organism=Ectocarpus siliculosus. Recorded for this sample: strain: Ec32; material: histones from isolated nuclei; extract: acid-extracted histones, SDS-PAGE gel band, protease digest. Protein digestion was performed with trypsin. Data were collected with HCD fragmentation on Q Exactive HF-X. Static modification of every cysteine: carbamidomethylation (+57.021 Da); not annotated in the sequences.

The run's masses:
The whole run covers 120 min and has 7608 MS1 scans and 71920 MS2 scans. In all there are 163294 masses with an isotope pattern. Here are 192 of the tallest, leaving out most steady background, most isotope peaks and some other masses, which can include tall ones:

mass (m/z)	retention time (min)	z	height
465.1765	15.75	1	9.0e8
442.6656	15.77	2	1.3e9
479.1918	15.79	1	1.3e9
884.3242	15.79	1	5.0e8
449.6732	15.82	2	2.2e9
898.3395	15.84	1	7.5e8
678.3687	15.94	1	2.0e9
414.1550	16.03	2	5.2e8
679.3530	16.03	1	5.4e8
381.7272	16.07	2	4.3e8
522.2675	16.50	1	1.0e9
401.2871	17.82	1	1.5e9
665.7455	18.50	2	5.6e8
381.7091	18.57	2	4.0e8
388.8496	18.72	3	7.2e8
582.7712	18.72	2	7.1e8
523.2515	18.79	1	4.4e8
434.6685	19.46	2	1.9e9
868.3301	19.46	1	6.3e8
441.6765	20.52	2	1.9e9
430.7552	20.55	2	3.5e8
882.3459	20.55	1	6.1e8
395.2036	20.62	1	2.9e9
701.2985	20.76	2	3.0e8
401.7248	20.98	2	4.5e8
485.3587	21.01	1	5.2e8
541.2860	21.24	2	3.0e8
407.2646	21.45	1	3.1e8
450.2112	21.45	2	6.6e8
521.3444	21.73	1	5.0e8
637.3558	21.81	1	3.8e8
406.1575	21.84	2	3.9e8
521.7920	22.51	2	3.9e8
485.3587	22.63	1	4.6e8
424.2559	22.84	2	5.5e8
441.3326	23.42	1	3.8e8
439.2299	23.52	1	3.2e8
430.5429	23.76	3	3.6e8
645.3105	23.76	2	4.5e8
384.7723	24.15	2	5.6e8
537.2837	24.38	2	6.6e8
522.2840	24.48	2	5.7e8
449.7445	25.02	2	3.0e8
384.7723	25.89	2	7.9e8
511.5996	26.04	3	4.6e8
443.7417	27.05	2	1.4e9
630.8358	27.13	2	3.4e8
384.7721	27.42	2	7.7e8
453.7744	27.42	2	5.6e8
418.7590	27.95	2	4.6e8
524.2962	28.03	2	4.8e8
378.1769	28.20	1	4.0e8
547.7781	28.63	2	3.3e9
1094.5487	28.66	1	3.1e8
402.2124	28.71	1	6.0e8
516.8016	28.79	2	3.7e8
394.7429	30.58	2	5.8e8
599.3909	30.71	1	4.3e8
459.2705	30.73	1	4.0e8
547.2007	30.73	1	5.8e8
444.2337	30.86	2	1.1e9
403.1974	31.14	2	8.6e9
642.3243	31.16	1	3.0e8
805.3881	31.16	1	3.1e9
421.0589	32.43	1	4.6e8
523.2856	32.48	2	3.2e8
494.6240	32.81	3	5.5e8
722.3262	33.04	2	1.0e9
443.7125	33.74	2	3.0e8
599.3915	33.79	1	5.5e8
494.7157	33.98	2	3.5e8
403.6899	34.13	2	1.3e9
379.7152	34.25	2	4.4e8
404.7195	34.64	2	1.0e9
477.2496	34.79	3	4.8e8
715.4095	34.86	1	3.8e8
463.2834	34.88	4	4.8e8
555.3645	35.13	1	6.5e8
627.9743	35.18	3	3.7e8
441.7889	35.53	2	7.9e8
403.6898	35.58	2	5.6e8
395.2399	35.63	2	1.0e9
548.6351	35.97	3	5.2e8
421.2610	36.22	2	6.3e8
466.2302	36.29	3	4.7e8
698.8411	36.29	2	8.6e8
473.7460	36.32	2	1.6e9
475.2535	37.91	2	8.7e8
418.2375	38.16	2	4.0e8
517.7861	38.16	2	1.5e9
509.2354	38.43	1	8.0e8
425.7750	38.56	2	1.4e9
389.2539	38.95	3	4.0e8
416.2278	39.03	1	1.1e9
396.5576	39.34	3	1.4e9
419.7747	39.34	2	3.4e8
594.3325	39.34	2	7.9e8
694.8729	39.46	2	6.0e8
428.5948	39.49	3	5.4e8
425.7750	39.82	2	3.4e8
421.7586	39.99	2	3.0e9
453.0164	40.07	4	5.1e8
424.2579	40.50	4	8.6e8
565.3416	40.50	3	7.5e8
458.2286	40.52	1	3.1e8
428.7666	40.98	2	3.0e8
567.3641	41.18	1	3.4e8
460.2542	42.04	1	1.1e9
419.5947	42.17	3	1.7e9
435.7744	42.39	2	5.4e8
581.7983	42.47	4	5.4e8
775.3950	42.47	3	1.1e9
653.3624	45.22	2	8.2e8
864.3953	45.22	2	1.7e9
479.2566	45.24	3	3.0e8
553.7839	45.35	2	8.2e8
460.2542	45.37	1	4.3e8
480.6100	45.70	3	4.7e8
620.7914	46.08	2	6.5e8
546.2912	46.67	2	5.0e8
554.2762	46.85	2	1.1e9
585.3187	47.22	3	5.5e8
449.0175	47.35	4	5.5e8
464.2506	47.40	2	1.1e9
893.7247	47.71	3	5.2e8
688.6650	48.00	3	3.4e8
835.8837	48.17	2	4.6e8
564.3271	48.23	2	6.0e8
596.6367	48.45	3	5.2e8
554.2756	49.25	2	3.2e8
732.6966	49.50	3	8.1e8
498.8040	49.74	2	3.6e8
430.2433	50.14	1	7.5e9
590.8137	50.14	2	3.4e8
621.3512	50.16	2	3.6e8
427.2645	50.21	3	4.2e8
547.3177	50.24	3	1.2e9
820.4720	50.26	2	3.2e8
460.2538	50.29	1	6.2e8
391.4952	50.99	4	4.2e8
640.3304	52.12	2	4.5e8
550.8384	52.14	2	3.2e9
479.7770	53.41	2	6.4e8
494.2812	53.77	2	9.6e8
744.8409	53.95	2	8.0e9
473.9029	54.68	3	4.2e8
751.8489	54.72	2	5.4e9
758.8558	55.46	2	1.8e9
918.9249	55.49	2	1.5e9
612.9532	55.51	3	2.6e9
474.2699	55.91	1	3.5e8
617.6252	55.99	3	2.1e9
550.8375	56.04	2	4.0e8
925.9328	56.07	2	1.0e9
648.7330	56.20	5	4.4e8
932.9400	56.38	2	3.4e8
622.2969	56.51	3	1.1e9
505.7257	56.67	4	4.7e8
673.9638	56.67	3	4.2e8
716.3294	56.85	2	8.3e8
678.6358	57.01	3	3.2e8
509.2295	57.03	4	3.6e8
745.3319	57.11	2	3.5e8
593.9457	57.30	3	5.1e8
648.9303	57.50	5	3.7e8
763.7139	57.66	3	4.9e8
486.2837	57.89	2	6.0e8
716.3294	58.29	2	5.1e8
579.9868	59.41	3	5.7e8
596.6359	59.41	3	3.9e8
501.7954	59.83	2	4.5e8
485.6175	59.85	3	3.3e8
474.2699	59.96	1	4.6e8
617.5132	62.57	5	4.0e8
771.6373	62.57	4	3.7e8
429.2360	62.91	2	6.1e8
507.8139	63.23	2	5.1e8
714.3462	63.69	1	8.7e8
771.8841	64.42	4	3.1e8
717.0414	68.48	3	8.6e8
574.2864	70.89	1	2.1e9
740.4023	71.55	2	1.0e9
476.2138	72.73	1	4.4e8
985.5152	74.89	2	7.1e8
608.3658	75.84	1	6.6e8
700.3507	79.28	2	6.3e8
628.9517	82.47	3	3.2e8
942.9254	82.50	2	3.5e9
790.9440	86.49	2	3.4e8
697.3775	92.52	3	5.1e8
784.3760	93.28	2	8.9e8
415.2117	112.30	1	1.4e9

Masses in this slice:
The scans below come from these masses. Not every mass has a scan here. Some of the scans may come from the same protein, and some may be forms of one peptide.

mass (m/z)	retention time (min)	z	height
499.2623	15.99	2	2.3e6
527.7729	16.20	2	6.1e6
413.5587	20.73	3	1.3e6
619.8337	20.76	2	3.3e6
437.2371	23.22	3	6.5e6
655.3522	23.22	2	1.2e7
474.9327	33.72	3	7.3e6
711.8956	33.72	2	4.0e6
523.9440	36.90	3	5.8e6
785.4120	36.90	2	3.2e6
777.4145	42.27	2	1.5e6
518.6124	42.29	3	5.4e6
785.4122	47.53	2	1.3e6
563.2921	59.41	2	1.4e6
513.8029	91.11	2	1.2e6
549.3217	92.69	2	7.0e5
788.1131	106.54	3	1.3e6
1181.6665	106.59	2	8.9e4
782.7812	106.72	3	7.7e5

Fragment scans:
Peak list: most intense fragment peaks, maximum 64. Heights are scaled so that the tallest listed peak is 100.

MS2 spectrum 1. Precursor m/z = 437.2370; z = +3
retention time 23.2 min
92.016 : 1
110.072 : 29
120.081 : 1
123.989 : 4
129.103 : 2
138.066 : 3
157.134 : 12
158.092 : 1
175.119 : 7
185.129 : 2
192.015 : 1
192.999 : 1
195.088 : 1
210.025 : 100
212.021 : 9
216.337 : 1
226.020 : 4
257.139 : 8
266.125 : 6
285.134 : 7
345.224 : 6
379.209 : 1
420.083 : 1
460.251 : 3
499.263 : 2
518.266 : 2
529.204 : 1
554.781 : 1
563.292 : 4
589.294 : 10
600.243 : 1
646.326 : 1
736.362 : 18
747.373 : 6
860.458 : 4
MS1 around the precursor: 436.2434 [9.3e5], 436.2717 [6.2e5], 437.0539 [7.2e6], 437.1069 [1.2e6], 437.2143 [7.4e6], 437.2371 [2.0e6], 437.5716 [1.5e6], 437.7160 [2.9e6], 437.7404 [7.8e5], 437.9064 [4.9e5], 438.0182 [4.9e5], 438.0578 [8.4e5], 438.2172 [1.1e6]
Sequence: AIAGHLTQQNTR
Certainty: 0.98
Source protein: Light harvesting complex protein (LHCP48, D8LNK6)
Peaks accounted for: 175.119 -> y1; 518.266 -> y4; 646.326 -> y5; 747.373 -> y6; 860.458 -> y7; 499.263 -> y8^2+; 563.292 -> y10^2+; 185.129 -> b2; 158.092 -> y1-NH3; 554.781 -> y10-NH3^2+; 157.134 -> a2; 266.125 -> AGH internal; 379.209 -> IAGH internal; 110.072 -> H immonium

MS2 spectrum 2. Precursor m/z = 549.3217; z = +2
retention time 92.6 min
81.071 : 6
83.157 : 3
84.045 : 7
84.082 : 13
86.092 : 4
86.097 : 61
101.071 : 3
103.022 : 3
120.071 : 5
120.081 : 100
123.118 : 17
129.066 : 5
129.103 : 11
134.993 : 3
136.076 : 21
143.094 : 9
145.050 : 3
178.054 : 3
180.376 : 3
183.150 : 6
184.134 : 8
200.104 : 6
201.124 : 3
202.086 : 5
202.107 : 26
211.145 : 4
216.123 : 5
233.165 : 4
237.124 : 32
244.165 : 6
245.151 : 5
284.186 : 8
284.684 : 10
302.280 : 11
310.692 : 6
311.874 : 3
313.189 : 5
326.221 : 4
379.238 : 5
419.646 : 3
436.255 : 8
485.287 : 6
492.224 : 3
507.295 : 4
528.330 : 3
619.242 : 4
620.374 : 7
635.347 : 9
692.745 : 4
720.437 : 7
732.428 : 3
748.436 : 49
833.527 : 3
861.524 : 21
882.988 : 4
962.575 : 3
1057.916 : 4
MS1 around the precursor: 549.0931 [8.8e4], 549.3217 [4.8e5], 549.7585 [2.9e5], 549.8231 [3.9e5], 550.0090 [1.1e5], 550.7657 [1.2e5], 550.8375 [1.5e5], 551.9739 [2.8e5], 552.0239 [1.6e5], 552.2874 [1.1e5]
Sequence: IPPAGLAQIFA
Certainty: 0.99
Source protein: Light harvesting complex protein (LHCP48, D8LNK6)
Peaks accounted for: 237.124 -> y2; 211.145 -> b2; 379.238 -> b4; 436.255 -> b5; 620.374 -> b7; 748.436 -> b8; 861.524 -> b9; 183.150 -> a2; 720.437 -> a8; 833.527 -> a9; 129.066 -> AG internal; 200.104 -> AQ internal; 313.189 -> LAQ internal; 507.295 -> PPAGLA internal; 84.045 -> Q-NH3 immonium; 86.097 -> L/I immonium; 101.071 -> Q immonium; 120.081 -> F immonium

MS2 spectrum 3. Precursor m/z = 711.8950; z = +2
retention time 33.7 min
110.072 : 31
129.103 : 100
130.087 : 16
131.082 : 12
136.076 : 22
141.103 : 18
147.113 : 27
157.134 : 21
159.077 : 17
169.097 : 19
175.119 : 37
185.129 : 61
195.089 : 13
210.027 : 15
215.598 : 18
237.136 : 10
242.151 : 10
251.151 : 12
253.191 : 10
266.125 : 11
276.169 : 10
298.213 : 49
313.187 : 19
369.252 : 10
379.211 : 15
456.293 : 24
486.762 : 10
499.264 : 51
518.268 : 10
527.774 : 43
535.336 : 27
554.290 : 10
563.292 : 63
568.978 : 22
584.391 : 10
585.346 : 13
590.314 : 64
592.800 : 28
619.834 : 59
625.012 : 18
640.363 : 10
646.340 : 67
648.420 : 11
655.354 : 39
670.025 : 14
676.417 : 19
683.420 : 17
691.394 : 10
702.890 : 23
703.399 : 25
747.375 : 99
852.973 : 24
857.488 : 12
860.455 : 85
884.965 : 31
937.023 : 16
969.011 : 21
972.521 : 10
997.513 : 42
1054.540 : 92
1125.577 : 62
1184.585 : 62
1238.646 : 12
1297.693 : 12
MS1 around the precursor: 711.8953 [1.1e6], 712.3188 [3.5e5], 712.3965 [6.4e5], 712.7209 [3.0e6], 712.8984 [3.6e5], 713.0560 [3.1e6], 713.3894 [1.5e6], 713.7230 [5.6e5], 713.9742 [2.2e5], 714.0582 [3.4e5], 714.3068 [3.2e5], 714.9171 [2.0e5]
Compared with scan 1, the neutral mass is about 113.09 Da heavier. Recurring here: that scan's y1, y4, y6, y7, y8^2+ and y10^2+. Shifted by that mass: that scan's b2 to 298.213 (b3 here).
Sequence: LAIAGHLTQQNTR
Certainty: 0.99
Source protein: Light harvesting complex protein (LHCP48, D8LNK6)
Peaks accounted for: 175.119 -> y1; 276.169 -> y2; 518.268 -> y4; 747.375 -> y6; 860.455 -> y7; 997.513 -> y8; 499.264 -> y8^2+; 1054.540 -> y9; 527.774 -> y9^2+; 1125.577 -> y10; 563.292 -> y10^2+; 619.834 -> y11^2+; 655.354 -> y12^2+; 185.129 -> b2; 298.213 -> b3; 369.252 -> b4; 676.417 -> b7; 554.290 -> y10-H2O^2+; 157.134 -> a2; 648.420 -> a7; 702.890 -> p-H2O^2+; 195.089 -> GH internal; 242.151 -> IAG internal; 251.151 -> HL internal; 266.125 -> AGH internal; 313.187 -> AIAG internal; 379.211 -> IAGH internal; 110.072 -> H immonium

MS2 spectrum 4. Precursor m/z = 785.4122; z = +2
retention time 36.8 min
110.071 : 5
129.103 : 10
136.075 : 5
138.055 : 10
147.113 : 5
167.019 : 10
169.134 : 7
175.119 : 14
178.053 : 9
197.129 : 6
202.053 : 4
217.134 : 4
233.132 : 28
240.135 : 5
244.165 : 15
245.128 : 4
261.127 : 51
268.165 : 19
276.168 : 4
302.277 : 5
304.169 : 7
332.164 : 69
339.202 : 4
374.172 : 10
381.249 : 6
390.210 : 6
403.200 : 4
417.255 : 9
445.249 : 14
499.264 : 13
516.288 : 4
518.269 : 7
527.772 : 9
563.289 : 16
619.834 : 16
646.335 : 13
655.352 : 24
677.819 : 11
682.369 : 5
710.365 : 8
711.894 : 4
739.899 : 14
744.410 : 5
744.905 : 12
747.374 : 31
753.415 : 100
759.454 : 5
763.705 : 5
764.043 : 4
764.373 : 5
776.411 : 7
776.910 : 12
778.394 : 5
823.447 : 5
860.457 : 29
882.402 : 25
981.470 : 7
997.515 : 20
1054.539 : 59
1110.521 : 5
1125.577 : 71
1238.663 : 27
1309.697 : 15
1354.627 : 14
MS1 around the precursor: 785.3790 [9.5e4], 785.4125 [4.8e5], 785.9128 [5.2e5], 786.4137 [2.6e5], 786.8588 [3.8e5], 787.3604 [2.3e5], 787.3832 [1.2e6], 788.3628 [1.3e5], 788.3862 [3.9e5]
Against scan 3, the neutral mass is about 147.03 Da heavier. Shared peaks include that scan's y8, y8^2+, y9, y9^2+, y10, y10^2+, y11^2+ and y12^2+. Moved by the same mass: that scan's b2 to 332.164 (b3 here), b3 to 445.249 (b4 here), b4 to 516.288 (b5 here), b7 to 823.447 (b8 here).
Sequence: M[Oxidation]LAIAGHLTQQNTR
Certainty: 0.99
Source protein: Light harvesting complex protein (LHCP48, D8LNK6)
Peaks accounted for: 175.119 -> y1; 276.168 -> y2; 390.210 -> y3; 518.269 -> y4; 747.374 -> y6; 860.457 -> y7; 997.515 -> y8; 499.264 -> y8^2+; 1054.539 -> y9; 527.772 -> y9^2+; 1125.577 -> y10; 563.289 -> y10^2+; 1238.663 -> y11; 619.834 -> y11^2+; 1309.697 -> y12; 655.352 -> y12^2+; 711.894 -> y13^2+; 261.127 -> b2; 332.164 -> b3; 445.249 -> b4; 516.288 -> b5; 710.365 -> b7; 823.447 -> b8; 197.129 -> b2-CH4SO; 268.165 -> b3-CH4SO; 381.249 -> b4-CH4SO; 759.454 -> b8-CH4SO; 233.132 -> a2; 304.169 -> a3; 417.255 -> a4; 682.369 -> a7; 753.415 -> p-CH4SO^2+; 776.411 -> p-H2O^2+; 110.071 -> H immonium; 776.910 -> p-H2O^2+ M+1

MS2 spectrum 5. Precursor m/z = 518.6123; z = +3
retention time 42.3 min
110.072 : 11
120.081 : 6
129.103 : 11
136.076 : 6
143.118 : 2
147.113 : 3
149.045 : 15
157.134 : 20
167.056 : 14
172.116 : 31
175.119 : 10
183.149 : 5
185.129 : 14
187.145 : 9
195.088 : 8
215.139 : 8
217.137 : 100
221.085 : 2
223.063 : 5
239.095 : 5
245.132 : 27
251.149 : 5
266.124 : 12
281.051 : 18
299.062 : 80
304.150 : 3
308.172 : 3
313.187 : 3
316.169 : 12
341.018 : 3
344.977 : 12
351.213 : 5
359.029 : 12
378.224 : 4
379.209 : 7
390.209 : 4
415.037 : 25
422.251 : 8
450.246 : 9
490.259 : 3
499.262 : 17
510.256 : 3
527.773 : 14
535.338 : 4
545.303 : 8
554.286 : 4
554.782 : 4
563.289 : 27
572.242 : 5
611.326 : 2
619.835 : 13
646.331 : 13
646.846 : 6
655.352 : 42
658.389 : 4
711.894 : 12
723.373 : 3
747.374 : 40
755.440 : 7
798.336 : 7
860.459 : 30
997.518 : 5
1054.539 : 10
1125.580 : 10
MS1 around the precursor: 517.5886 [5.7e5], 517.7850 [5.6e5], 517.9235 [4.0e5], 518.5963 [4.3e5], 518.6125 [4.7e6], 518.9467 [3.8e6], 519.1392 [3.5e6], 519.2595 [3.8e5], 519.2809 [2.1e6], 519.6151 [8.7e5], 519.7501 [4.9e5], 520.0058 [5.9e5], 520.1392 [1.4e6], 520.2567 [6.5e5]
Compared with scan 4, the neutral mass is about 15.99 Da lighter. Shared peaks include scan 4's y8^2+, y9, y9^2+, y10, y10^2+, y11^2+, y12^2+ and y13^2+. Moved by the same mass: scan 4's b2 to 245.132, b3 to 316.169.
Sequence: MLAIAGHLTQQNTR
Certainty: 0.99
Source protein: Light harvesting complex protein (LHCP48, D8LNK6)
Peaks accounted for: 175.119 -> y1; 390.209 -> y3; 646.331 -> y5; 747.374 -> y6; 860.459 -> y7; 997.518 -> y8; 499.262 -> y8^2+; 1054.539 -> y9; 527.773 -> y9^2+; 1125.580 -> y10; 563.289 -> y10^2+; 619.835 -> y11^2+; 655.352 -> y12^2+; 711.894 -> y13^2+; 245.132 -> b2; 316.169 -> b3; 490.259 -> y8-H2O^2+; 554.286 -> y10-H2O^2+; 554.782 -> y10-NH3^2+; 611.326 -> y11-NH3^2+; 217.137 -> a2; 157.134 -> LA-CO internal; 185.129 -> LA internal; 187.145 -> LT-CO internal; 195.088 -> GH internal; 215.139 -> LT internal; 251.149 -> HL internal; 266.124 -> AGH internal; 308.172 -> GHL internal; 313.187 -> AIAG internal; 379.209 -> IAGH internal; 110.072 -> H immonium

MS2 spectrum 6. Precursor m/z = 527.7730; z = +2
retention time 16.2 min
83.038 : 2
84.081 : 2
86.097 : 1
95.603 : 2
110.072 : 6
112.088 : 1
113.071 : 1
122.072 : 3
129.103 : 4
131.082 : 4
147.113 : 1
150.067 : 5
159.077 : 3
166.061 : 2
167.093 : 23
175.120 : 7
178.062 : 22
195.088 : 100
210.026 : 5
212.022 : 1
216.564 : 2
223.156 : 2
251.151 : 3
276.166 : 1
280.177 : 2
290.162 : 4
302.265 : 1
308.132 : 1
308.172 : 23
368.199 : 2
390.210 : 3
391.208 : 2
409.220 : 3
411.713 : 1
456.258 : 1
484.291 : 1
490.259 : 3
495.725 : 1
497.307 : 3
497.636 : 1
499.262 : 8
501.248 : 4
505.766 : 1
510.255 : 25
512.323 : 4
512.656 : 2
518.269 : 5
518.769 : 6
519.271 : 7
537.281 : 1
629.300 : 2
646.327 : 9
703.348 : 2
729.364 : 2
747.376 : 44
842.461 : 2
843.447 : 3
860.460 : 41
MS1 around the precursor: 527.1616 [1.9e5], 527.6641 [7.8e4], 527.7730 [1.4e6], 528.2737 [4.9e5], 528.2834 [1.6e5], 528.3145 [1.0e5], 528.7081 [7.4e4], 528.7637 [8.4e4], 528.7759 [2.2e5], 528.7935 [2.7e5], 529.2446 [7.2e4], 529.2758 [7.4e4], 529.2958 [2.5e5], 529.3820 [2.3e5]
Compared with scan 1, the neutral mass is about 255.16 Da lighter. Recurring here: that scan's y1, y4, y5, y6, y7 and y8^2+.
Sequence: GHLTQQNTR
Certainty: 0.99
Source protein: Light harvesting complex protein (LHCP48, D8LNK6)
Peaks accounted for: 175.120 -> y1; 276.166 -> y2; 390.210 -> y3; 518.269 -> y4; 646.327 -> y5; 747.376 -> y6; 860.460 -> y7; 499.262 -> y8^2+; 195.088 -> b2; 308.172 -> b3; 409.220 -> b4; 537.281 -> b5; 501.248 -> y4-NH3; 629.300 -> y5-NH3; 729.364 -> y6-H2O; 490.259 -> y8-H2O^2+; 290.162 -> b3-H2O; 391.208 -> b4-H2O; 519.271 -> b5-H2O; 167.093 -> a2; 280.177 -> a3; 518.769 -> p-H2O^2+; 223.156 -> HL-CO internal; 251.151 -> HL internal; 86.097 -> L/I immonium; 110.072 -> H immonium; 112.088 -> R-NH3 immonium

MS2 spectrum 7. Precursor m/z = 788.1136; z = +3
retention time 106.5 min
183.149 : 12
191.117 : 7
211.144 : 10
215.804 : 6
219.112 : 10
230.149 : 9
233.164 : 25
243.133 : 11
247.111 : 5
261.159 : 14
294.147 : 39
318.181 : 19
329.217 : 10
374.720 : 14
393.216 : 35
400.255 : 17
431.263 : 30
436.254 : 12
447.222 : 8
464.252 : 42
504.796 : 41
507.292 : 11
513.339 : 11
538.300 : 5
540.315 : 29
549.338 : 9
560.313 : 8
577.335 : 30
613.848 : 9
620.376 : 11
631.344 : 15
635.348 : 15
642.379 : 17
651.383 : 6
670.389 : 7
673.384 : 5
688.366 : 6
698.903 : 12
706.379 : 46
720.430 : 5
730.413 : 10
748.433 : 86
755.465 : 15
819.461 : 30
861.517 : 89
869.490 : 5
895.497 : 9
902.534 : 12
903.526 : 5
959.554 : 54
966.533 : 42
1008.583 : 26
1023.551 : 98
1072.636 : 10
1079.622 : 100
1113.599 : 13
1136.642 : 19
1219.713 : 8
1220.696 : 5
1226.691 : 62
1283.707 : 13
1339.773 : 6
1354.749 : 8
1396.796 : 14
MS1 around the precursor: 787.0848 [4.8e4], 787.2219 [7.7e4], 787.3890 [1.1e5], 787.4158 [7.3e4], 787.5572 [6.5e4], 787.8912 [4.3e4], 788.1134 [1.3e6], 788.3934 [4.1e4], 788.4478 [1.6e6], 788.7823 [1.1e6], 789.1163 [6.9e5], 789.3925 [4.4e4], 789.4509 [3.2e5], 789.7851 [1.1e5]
Against scan 2, this peptide measures about 1264.69 Da heavier. Shared peaks include scan 2's b2, b5, b7, b8 and b9.
Sequence: IPPAGLAQIFAFIGFLELAVM[Oxidation]K
Certainty: 0.85
Could also be: PIPAGLAQIFAFIGFLELAVM[Oxidation]K (prob. 0.10)
Source protein: Light harvesting complex protein (LHCP48, D8LNK6)
Peaks accounted for, taking the likeliest candidate: 294.147 -> y2; 393.216 -> y3; 464.252 -> y4; 577.335 -> y5; 706.379 -> y6; 819.461 -> y7; 966.533 -> y8; 1023.551 -> y9; 1136.642 -> y10; 1283.707 -> y11; 1354.749 -> y12; 211.144 -> b2; 436.254 -> b5; 549.338 -> b6; 620.376 -> b7; 748.433 -> b8; 861.517 -> b9; 1008.583 -> b10; 1079.622 -> b11; 1226.691 -> b12; 1339.773 -> b13; 1396.796 -> b14; 230.149 -> y2-CH4SO; 329.217 -> y3-CH4SO; 400.255 -> y4-CH4SO; 447.222 -> y4-NH3; 513.339 -> y5-CH4SO; 560.313 -> y5-NH3; 642.379 -> y6-CH4SO; 688.366 -> y6-H2O; 755.465 -> y7-CH4SO; 902.534 -> y8-CH4SO; 959.554 -> y9-CH4SO; 1072.636 -> y10-CH4SO; 1219.713 -> y11-CH4SO; 183.149 -> a2; 191.117 -> FA-CO internal; 219.112 -> FA internal; 233.164 -> IF-CO internal; 243.133 -> LE internal; 247.111 -> VM[Oxidation] internal; 261.159 -> IF internal; 318.181 -> FIG internal; 431.263 -> IGFL internal; 507.292 -> PPAGLA internal; 538.300 -> PAGLAQ internal

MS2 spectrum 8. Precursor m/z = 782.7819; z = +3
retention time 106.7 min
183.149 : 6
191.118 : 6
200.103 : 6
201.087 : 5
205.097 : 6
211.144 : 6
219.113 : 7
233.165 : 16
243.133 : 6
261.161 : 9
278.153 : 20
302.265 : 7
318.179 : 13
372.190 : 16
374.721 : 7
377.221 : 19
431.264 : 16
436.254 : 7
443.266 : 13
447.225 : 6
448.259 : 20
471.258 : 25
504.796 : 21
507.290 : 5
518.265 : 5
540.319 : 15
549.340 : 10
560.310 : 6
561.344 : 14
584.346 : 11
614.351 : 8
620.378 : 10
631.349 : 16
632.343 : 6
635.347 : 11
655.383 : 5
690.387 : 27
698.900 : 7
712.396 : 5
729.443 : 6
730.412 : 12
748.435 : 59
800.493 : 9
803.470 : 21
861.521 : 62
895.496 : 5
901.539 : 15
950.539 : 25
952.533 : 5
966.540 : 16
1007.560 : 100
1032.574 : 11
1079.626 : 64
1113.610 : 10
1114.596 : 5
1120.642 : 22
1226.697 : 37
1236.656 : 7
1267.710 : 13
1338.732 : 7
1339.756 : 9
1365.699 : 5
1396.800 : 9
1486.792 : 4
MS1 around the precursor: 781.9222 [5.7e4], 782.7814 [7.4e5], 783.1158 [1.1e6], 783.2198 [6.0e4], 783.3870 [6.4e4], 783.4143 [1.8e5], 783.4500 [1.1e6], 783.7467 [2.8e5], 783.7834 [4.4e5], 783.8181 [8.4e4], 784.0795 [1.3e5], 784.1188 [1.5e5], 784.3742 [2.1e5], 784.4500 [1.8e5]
Relative to scan 7, this peptide measures about 16.00 Da lighter. The peaks in common include scan 7's b5, b6, b7, b8, b9, b11, b12 and b14. Shifted by that mass: scan 7's y2 to 278.153, y3 to 377.221, y4 to 448.259, y5 to 561.344, y6 to 690.387.
Sequence: IPPAGLAQIFAFIGFLELAVMK
Certainty: 0.95
Could also be: PIPAGLAQIFAFIGFLELAVMK (prob. 0.05)
Source protein: Light harvesting complex protein (LHCP48, D8LNK6)
Peaks accounted for, taking the likeliest candidate: 278.153 -> y2; 377.221 -> y3; 448.259 -> y4; 561.344 -> y5; 690.387 -> y6; 803.470 -> y7; 950.539 -> y8; 1007.560 -> y9; 1120.642 -> y10; 1267.710 -> y11; 211.144 -> b2; 436.254 -> b5; 549.340 -> b6; 620.378 -> b7; 748.435 -> b8; 861.521 -> b9; 1079.626 -> b11; 1226.697 -> b12; 1396.800 -> b14; 183.149 -> a2; 191.118 -> FA-CO internal; 200.103 -> AQ internal; 205.097 -> GF internal; 219.113 -> FA internal; 233.165 -> IF-CO internal; 243.133 -> LE internal; 261.161 -> IF internal; 318.179 -> FIG internal; 431.264 -> IGFL internal; 447.225 -> GFLE internal; 507.290 -> PPAGLA internal

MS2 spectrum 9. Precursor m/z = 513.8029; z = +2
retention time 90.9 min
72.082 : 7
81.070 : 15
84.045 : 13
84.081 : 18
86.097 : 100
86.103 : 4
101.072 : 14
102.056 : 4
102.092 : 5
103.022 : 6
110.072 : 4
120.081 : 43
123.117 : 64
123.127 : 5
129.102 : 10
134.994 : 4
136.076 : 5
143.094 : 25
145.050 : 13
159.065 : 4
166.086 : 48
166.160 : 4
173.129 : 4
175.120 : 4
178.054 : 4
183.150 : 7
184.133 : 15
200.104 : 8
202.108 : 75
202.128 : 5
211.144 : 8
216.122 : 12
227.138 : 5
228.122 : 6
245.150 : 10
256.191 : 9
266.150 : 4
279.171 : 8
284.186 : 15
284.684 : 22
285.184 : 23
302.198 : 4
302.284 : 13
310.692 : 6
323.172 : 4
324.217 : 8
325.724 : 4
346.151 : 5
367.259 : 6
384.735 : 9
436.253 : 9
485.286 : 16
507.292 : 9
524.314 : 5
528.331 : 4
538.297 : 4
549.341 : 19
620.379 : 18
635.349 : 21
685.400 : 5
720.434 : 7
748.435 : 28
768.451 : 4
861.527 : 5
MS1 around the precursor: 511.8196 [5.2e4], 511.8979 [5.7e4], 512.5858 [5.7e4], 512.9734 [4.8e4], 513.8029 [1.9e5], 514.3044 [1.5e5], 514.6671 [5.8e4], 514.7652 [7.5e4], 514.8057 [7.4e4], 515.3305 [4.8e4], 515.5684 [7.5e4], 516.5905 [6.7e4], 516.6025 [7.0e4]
Against scan 2, the neutral mass is about 71.04 Da lighter. Recurring here: scan 2's b2, b5, b7, b8 and b9. Moved by the same mass: scan 2's y2 to 166.086 (y1 here).
Sequence: IPPAGLAQIF
Certainty: 0.99
Source protein: Light harvesting complex protein (LHCP48, D8LNK6)
Peaks accounted for: 166.086 -> y1; 279.171 -> y2; 211.144 -> b2; 436.253 -> b5; 549.341 -> b6; 620.379 -> b7; 748.435 -> b8; 861.527 -> b9; 183.150 -> a2; 266.150 -> PPA internal; 323.172 -> PPAG internal; 507.292 -> PPAGLA internal; 538.297 -> PAGLAQ internal; 84.045 -> Q-NH3 immonium; 86.097 -> L/I immonium; 101.072 -> Q immonium; 120.081 -> F immonium

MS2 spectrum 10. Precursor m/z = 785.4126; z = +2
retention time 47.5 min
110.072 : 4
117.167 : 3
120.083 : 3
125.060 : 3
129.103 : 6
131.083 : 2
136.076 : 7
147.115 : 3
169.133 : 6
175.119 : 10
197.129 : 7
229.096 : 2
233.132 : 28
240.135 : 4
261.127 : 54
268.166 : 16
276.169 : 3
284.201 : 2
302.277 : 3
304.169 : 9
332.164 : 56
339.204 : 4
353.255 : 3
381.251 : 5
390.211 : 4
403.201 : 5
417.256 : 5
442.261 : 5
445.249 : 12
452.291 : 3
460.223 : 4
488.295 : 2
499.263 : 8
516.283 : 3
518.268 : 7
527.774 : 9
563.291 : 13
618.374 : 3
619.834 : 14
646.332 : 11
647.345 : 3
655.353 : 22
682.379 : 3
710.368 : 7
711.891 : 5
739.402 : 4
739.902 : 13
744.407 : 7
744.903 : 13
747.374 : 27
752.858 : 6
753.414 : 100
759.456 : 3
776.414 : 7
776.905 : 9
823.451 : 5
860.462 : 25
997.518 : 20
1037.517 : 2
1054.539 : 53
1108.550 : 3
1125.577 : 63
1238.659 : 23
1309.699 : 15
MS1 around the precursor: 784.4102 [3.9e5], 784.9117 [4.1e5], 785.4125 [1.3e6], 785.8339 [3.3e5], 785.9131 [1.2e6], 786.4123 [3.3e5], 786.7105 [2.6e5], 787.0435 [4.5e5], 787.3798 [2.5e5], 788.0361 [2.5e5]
Same precursor as scan 4, but 11 min later. The peaks in common include that scan's y9^2+, y10, y10^2+, y11, y11^2+, y12, y12^2+ and y13^2+.
Sequence: M[Oxidation]LAIAGHLTQQNTR
Certainty: 0.99
Source protein: Light harvesting complex protein (LHCP48, D8LNK6)
Peaks accounted for: 175.119 -> y1; 276.169 -> y2; 390.211 -> y3; 518.268 -> y4; 646.332 -> y5; 747.374 -> y6; 860.462 -> y7; 997.518 -> y8; 499.263 -> y8^2+; 1054.539 -> y9; 527.774 -> y9^2+; 1125.577 -> y10; 563.291 -> y10^2+; 1238.659 -> y11; 619.834 -> y11^2+; 1309.699 -> y12; 655.353 -> y12^2+; 711.891 -> y13^2+; 261.127 -> b2; 332.164 -> b3; 445.249 -> b4; 516.283 -> b5; 710.368 -> b7; 823.451 -> b8; 1037.517 -> y9-NH3; 1108.550 -> y10-NH3; 197.129 -> b2-CH4SO; 268.166 -> b3-CH4SO; 381.251 -> b4-CH4SO; 452.291 -> b5-CH4SO; 759.456 -> b8-CH4SO; 233.132 -> a2; 304.169 -> a3; 417.256 -> a4; 753.414 -> p-CH4SO^2+; 776.414 -> p-H2O^2+; 776.905 -> p-NH3^2+; 110.072 -> H immonium

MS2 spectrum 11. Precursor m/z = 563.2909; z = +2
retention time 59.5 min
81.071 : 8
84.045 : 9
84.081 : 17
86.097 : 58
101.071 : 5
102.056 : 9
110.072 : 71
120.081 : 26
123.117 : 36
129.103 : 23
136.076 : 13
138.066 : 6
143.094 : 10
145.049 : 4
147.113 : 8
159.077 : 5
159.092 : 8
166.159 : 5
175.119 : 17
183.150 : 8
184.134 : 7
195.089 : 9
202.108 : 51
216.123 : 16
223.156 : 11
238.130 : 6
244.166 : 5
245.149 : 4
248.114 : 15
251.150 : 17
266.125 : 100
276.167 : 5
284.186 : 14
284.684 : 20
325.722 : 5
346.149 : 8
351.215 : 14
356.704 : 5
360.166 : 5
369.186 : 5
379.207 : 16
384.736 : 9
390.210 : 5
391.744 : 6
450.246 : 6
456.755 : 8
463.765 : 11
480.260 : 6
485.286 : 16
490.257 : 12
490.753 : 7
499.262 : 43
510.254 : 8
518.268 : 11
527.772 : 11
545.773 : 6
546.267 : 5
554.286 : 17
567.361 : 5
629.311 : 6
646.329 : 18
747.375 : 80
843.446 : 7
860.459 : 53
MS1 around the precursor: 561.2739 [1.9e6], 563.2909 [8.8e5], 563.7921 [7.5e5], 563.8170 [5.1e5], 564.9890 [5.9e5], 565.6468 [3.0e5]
Compared with scan 6, the neutral mass is about 71.04 Da heavier. Shared peaks include that scan's y1, y2, y3, y4, y5, y6, y7 and y8^2+. Shifted by that mass: that scan's b2 to 266.125 (b3 here), b3 to 379.207 (b4 here), b4 to 480.260 (b5 here).
Sequence: AGHLTQQNTR
Certainty: 0.99
Source protein: Light harvesting complex protein (LHCP48, D8LNK6)
Peaks accounted for: 175.119 -> y1; 276.167 -> y2; 390.210 -> y3; 518.268 -> y4; 646.329 -> y5; 747.375 -> y6; 860.459 -> y7; 499.262 -> y8^2+; 527.772 -> y9^2+; 266.125 -> b3; 379.207 -> b4; 480.260 -> b5; 490.257 -> y8-H2O^2+; 490.753 -> y8-NH3^2+; 248.114 -> b3-H2O; 101.071 -> a2; 238.130 -> a3; 351.215 -> a4; 554.286 -> p-H2O^2+; 195.089 -> GH internal; 223.156 -> HL-CO internal; 251.150 -> HL internal; 84.045 -> Q-NH3 immonium; 86.097 -> L/I immonium; 110.072 -> H immonium

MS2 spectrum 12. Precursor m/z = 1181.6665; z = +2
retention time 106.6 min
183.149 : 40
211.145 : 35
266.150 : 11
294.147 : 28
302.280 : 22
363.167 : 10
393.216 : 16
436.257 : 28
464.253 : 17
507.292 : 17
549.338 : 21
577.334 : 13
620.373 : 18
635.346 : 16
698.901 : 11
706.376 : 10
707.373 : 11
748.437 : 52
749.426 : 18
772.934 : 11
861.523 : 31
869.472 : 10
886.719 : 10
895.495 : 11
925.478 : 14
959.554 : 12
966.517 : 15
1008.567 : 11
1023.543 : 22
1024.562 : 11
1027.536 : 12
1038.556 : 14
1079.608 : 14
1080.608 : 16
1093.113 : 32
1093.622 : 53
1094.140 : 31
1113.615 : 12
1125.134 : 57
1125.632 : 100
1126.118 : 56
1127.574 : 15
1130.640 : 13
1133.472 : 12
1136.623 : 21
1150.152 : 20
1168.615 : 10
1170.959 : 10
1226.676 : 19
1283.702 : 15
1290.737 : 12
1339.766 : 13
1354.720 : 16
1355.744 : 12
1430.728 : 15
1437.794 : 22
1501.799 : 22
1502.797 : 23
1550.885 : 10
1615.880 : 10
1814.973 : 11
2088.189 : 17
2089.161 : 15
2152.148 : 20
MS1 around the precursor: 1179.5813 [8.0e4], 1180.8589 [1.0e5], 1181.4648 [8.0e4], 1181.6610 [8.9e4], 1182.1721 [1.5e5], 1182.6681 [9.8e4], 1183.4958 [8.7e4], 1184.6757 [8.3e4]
Same neutral mass as scan 7, at another charge and at about the same time. The peaks in common include that scan's y4, y5, y6, y8, y9, y10, y11 and y12.
Sequence: IPPAGLAQIFAFIGFLELAVM[Oxidation]K
Certainty: 0.99
Source protein: Light harvesting complex protein (LHCP48, D8LNK6)
Peaks accounted for: 294.147 -> y2; 393.216 -> y3; 464.253 -> y4; 577.334 -> y5; 706.376 -> y6; 966.517 -> y8; 1023.543 -> y9; 1136.623 -> y10; 1283.702 -> y11; 1354.720 -> y12; 1501.799 -> y13; 2152.148 -> y20; 1125.134 -> y21^2+; 211.145 -> b2; 436.257 -> b5; 549.338 -> b6; 620.373 -> b7; 748.437 -> b8; 861.523 -> b9; 1008.567 -> b10; 1079.608 -> b11; 1226.676 -> b12; 1339.766 -> b13; 959.554 -> y9-CH4SO; 1290.737 -> y12-CH4SO; 1550.885 -> y14-CH4SO; 2088.189 -> y20-CH4SO; 1093.113 -> y21-CH4SO^2+; 183.149 -> a2; 266.150 -> PPA internal; 507.292 -> PPAGLA internal; 1080.608 -> b11 M+1; 1093.622 -> y21-CH4SO^2+ M+1; 1125.632 -> y21^2+ M+1; 1502.797 -> y13 M+1

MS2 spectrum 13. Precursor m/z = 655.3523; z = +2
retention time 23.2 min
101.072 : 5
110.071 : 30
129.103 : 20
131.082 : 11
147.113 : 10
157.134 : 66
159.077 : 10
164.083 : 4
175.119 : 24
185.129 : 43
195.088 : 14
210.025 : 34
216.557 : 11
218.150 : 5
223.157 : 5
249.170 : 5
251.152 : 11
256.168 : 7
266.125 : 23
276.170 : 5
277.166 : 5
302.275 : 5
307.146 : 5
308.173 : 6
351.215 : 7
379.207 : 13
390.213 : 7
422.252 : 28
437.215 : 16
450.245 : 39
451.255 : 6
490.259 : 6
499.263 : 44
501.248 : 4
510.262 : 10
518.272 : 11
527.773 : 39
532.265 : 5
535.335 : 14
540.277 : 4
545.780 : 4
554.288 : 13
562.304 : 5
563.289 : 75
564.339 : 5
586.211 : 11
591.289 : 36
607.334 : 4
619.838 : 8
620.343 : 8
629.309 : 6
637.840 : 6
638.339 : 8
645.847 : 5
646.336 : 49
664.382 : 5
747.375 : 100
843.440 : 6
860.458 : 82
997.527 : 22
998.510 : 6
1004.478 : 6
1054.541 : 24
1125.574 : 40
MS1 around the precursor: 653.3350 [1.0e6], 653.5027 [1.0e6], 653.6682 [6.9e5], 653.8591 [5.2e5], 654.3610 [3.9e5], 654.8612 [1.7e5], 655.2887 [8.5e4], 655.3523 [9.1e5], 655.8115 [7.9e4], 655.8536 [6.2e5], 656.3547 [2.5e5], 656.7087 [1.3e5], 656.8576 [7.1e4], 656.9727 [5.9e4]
Same neutral mass as scan 1, at another charge and at about the same time. The peaks in common include scan 1's b2, y1, y4, y5, y6, y7, y8^2+ and y10^2+.
Sequence: AIAGHLTQQNTR
Certainty: 0.99
Source protein: Light harvesting complex protein (LHCP48, D8LNK6)
Peaks accounted for: 175.119 -> y1; 276.170 -> y2; 390.213 -> y3; 518.272 -> y4; 646.336 -> y5; 747.375 -> y6; 860.458 -> y7; 997.527 -> y8; 499.263 -> y8^2+; 1054.541 -> y9; 527.773 -> y9^2+; 1125.574 -> y10; 563.289 -> y10^2+; 619.838 -> y11^2+; 185.129 -> b2; 256.168 -> b3; 450.245 -> b5; 664.382 -> b7; 501.248 -> y4-NH3; 629.309 -> y5-NH3; 843.440 -> y7-NH3; 490.259 -> y8-H2O^2+; 554.288 -> y10-H2O^2+; 157.134 -> a2; 422.252 -> a5; 195.088 -> GH internal; 223.157 -> HL-CO internal; 251.152 -> HL internal; 266.125 -> AGH internal; 308.173 -> GHL internal; 379.207 -> IAGH internal; 101.072 -> Q immonium; 110.071 -> H immonium; 620.343 -> y11^2+ M+1

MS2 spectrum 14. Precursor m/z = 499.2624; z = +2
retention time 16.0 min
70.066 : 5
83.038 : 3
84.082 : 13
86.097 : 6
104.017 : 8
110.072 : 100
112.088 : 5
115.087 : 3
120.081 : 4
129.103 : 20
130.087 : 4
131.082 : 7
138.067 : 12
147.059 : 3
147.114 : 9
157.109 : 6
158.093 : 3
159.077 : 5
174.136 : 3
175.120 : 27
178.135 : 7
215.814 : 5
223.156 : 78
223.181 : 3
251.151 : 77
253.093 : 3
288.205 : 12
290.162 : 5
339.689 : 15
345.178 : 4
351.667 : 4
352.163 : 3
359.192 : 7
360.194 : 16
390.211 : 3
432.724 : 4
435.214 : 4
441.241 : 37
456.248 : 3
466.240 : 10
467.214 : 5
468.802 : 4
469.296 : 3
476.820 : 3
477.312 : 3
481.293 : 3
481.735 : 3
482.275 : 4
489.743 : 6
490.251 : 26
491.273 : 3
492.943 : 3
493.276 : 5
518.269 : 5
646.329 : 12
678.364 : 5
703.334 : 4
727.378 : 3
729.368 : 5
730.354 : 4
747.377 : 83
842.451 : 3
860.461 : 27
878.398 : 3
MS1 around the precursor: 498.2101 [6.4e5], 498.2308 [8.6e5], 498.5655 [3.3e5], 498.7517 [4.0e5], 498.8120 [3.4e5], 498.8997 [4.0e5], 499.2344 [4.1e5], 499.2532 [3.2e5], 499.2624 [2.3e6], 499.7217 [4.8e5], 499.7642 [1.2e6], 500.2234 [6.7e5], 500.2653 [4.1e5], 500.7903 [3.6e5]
Relative to scan 6, this peptide measures about 57.02 Da lighter. Recurring here: that scan's y1, y3, y4, y5, y6 and y7. Shifted by that mass: scan 6's b3 to 251.151 (b2 here).
Sequence: HLTQQNTR
Certainty: 0.99
Source protein: Light harvesting complex protein (LHCP48, D8LNK6)
Peaks accounted for: 175.120 -> y1; 390.211 -> y3; 518.269 -> y4; 646.329 -> y5; 747.377 -> y6; 860.461 -> y7; 251.151 -> b2; 157.109 -> y1-H2O; 158.093 -> y1-NH3; 729.368 -> y6-H2O; 730.354 -> y6-NH3; 842.451 -> y7-H2O; 223.156 -> a2; 86.097 -> L/I immonium; 110.072 -> H immonium; 112.088 -> R-NH3 immonium

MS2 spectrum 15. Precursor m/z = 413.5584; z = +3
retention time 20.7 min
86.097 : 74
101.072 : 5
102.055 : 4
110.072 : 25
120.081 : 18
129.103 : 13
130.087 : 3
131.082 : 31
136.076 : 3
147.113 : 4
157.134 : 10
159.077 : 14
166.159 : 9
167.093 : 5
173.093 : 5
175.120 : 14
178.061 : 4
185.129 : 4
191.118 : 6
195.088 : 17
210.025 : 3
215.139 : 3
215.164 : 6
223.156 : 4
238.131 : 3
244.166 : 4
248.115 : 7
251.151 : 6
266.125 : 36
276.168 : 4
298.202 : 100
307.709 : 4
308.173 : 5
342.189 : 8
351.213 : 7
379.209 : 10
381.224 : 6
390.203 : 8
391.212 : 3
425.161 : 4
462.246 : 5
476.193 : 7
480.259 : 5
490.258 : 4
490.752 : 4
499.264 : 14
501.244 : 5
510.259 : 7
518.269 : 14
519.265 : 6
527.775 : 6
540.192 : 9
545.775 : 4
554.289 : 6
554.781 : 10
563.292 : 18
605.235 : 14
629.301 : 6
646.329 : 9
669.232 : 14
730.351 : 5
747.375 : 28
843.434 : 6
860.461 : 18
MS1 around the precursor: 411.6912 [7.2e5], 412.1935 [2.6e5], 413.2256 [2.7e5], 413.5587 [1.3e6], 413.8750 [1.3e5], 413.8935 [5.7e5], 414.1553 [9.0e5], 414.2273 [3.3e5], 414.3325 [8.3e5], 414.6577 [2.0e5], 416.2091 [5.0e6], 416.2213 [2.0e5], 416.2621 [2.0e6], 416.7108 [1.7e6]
Against scan 1, this peptide measures about 71.04 Da lighter. The peaks in common include scan 1's y1, y4, y5, y6, y7, y8^2+ and y10^2+.
Sequence: IAGHLTQQNTR
Certainty: 0.99
Source protein: Light harvesting complex protein (LHCP48, D8LNK6)
Peaks accounted for: 175.120 -> y1; 276.168 -> y2; 518.269 -> y4; 646.329 -> y5; 747.375 -> y6; 860.461 -> y7; 499.264 -> y8^2+; 527.775 -> y9^2+; 563.292 -> y10^2+; 185.129 -> b2; 379.209 -> b4; 501.244 -> y4-NH3; 629.301 -> y5-NH3; 730.351 -> y6-NH3; 843.434 -> y7-NH3; 490.258 -> y8-H2O^2+; 490.752 -> y8-NH3^2+; 519.265 -> y9-NH3^2+; 554.289 -> y10-H2O^2+; 554.781 -> y10-NH3^2+; 157.134 -> a2; 351.213 -> a4; 167.093 -> GH-CO internal; 195.088 -> GH internal; 215.139 -> LT internal; 223.156 -> HL-CO internal; 251.151 -> HL internal; 266.125 -> AGH internal; 308.173 -> GHL internal; 480.259 -> HLTQ internal; 86.097 -> L/I immonium; 101.072 -> Q immonium; 110.072 -> H immonium

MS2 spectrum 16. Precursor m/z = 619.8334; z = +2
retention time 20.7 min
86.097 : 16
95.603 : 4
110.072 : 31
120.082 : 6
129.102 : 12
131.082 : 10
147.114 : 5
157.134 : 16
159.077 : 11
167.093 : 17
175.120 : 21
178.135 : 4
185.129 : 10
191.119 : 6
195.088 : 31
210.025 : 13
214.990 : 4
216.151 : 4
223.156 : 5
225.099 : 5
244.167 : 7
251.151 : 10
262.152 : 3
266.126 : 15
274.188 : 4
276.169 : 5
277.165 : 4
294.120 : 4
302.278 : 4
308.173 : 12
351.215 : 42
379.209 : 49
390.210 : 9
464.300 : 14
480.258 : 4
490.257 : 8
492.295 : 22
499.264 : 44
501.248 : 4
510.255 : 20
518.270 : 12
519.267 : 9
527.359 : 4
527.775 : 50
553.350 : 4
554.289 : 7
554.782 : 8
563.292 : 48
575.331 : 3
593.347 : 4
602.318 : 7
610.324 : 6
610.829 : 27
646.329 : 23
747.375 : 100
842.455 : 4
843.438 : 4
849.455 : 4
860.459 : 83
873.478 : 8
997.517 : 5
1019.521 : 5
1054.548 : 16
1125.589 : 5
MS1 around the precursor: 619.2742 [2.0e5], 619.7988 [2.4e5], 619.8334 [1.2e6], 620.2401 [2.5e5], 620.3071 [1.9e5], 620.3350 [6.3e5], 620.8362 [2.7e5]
The same neutral mass as scan 15, at another charge and at about the same time. The peaks in common include that scan's y2, y4, y5, y6, y7, y8^2+, y9^2+ and y10^2+.
Sequence: IAGHLTQQNTR
Certainty: 0.99
Source protein: Light harvesting complex protein (LHCP48, D8LNK6)
Peaks accounted for: 175.120 -> y1; 276.169 -> y2; 390.210 -> y3; 518.270 -> y4; 646.329 -> y5; 747.375 -> y6; 860.459 -> y7; 997.517 -> y8; 499.264 -> y8^2+; 1054.548 -> y9; 527.775 -> y9^2+; 1125.589 -> y10; 563.292 -> y10^2+; 185.129 -> b2; 379.209 -> b4; 492.295 -> b5; 593.347 -> b6; 849.455 -> b8; 501.248 -> y4-NH3; 842.455 -> y7-H2O; 843.438 -> y7-NH3; 490.257 -> y8-H2O^2+; 519.267 -> y9-NH3^2+; 554.289 -> y10-H2O^2+; 554.782 -> y10-NH3^2+; 575.331 -> b6-H2O; 157.134 -> a2; 351.215 -> a4; 464.300 -> a5; 610.829 -> p-H2O^2+; 167.093 -> GH-CO internal; 195.088 -> GH internal; 223.156 -> HL-CO internal; 251.151 -> HL internal; 266.126 -> AGH internal; 308.173 -> GHL internal; 480.258 -> HLTQ internal; 86.097 -> L/I immonium; 110.072 -> H immonium

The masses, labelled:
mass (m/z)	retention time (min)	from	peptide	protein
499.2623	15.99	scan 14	HLTQQNTR	LHCP48
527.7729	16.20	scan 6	GHLTQQNTR	LHCP48
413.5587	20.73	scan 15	IAGHLTQQNTR	LHCP48
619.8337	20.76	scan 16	IAGHLTQQNTR	LHCP48
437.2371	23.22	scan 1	AIAGHLTQQNTR	LHCP48
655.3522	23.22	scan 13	AIAGHLTQQNTR	LHCP48
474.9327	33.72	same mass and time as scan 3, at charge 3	LAIAGHLTQQNTR	LHCP48
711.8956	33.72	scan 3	LAIAGHLTQQNTR	LHCP48
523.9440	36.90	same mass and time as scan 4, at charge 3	M[Oxidation]LAIAGHLTQQNTR	LHCP48
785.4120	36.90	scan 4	M[Oxidation]LAIAGHLTQQNTR	LHCP48
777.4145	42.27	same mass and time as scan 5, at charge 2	MLAIAGHLTQQNTR	LHCP48
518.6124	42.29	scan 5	MLAIAGHLTQQNTR	LHCP48
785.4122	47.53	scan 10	M[Oxidation]LAIAGHLTQQNTR	LHCP48
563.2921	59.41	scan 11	AGHLTQQNTR	LHCP48
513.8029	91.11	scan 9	IPPAGLAQIF	LHCP48
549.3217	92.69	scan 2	IPPAGLAQIFA	LHCP48
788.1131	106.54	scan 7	IPPAGLAQIFAFIGFLELAVM[Oxidation]K	LHCP48
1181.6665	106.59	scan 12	IPPAGLAQIFAFIGFLELAVM[Oxidation]K	LHCP48
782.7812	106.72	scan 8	IPPAGLAQIFAFIGFLELAVMK	LHCP48

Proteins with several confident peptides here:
- Scans 1, 2, 3, 4, 5, 6, 7, 8, 9, 10, 11, 12, 13, 14, 15 and 16: 10 peptides of Light harvesting complex protein (LHCP48, D8LNK6). These scans cover residues 84-97 and 123-144 of its 377 residues.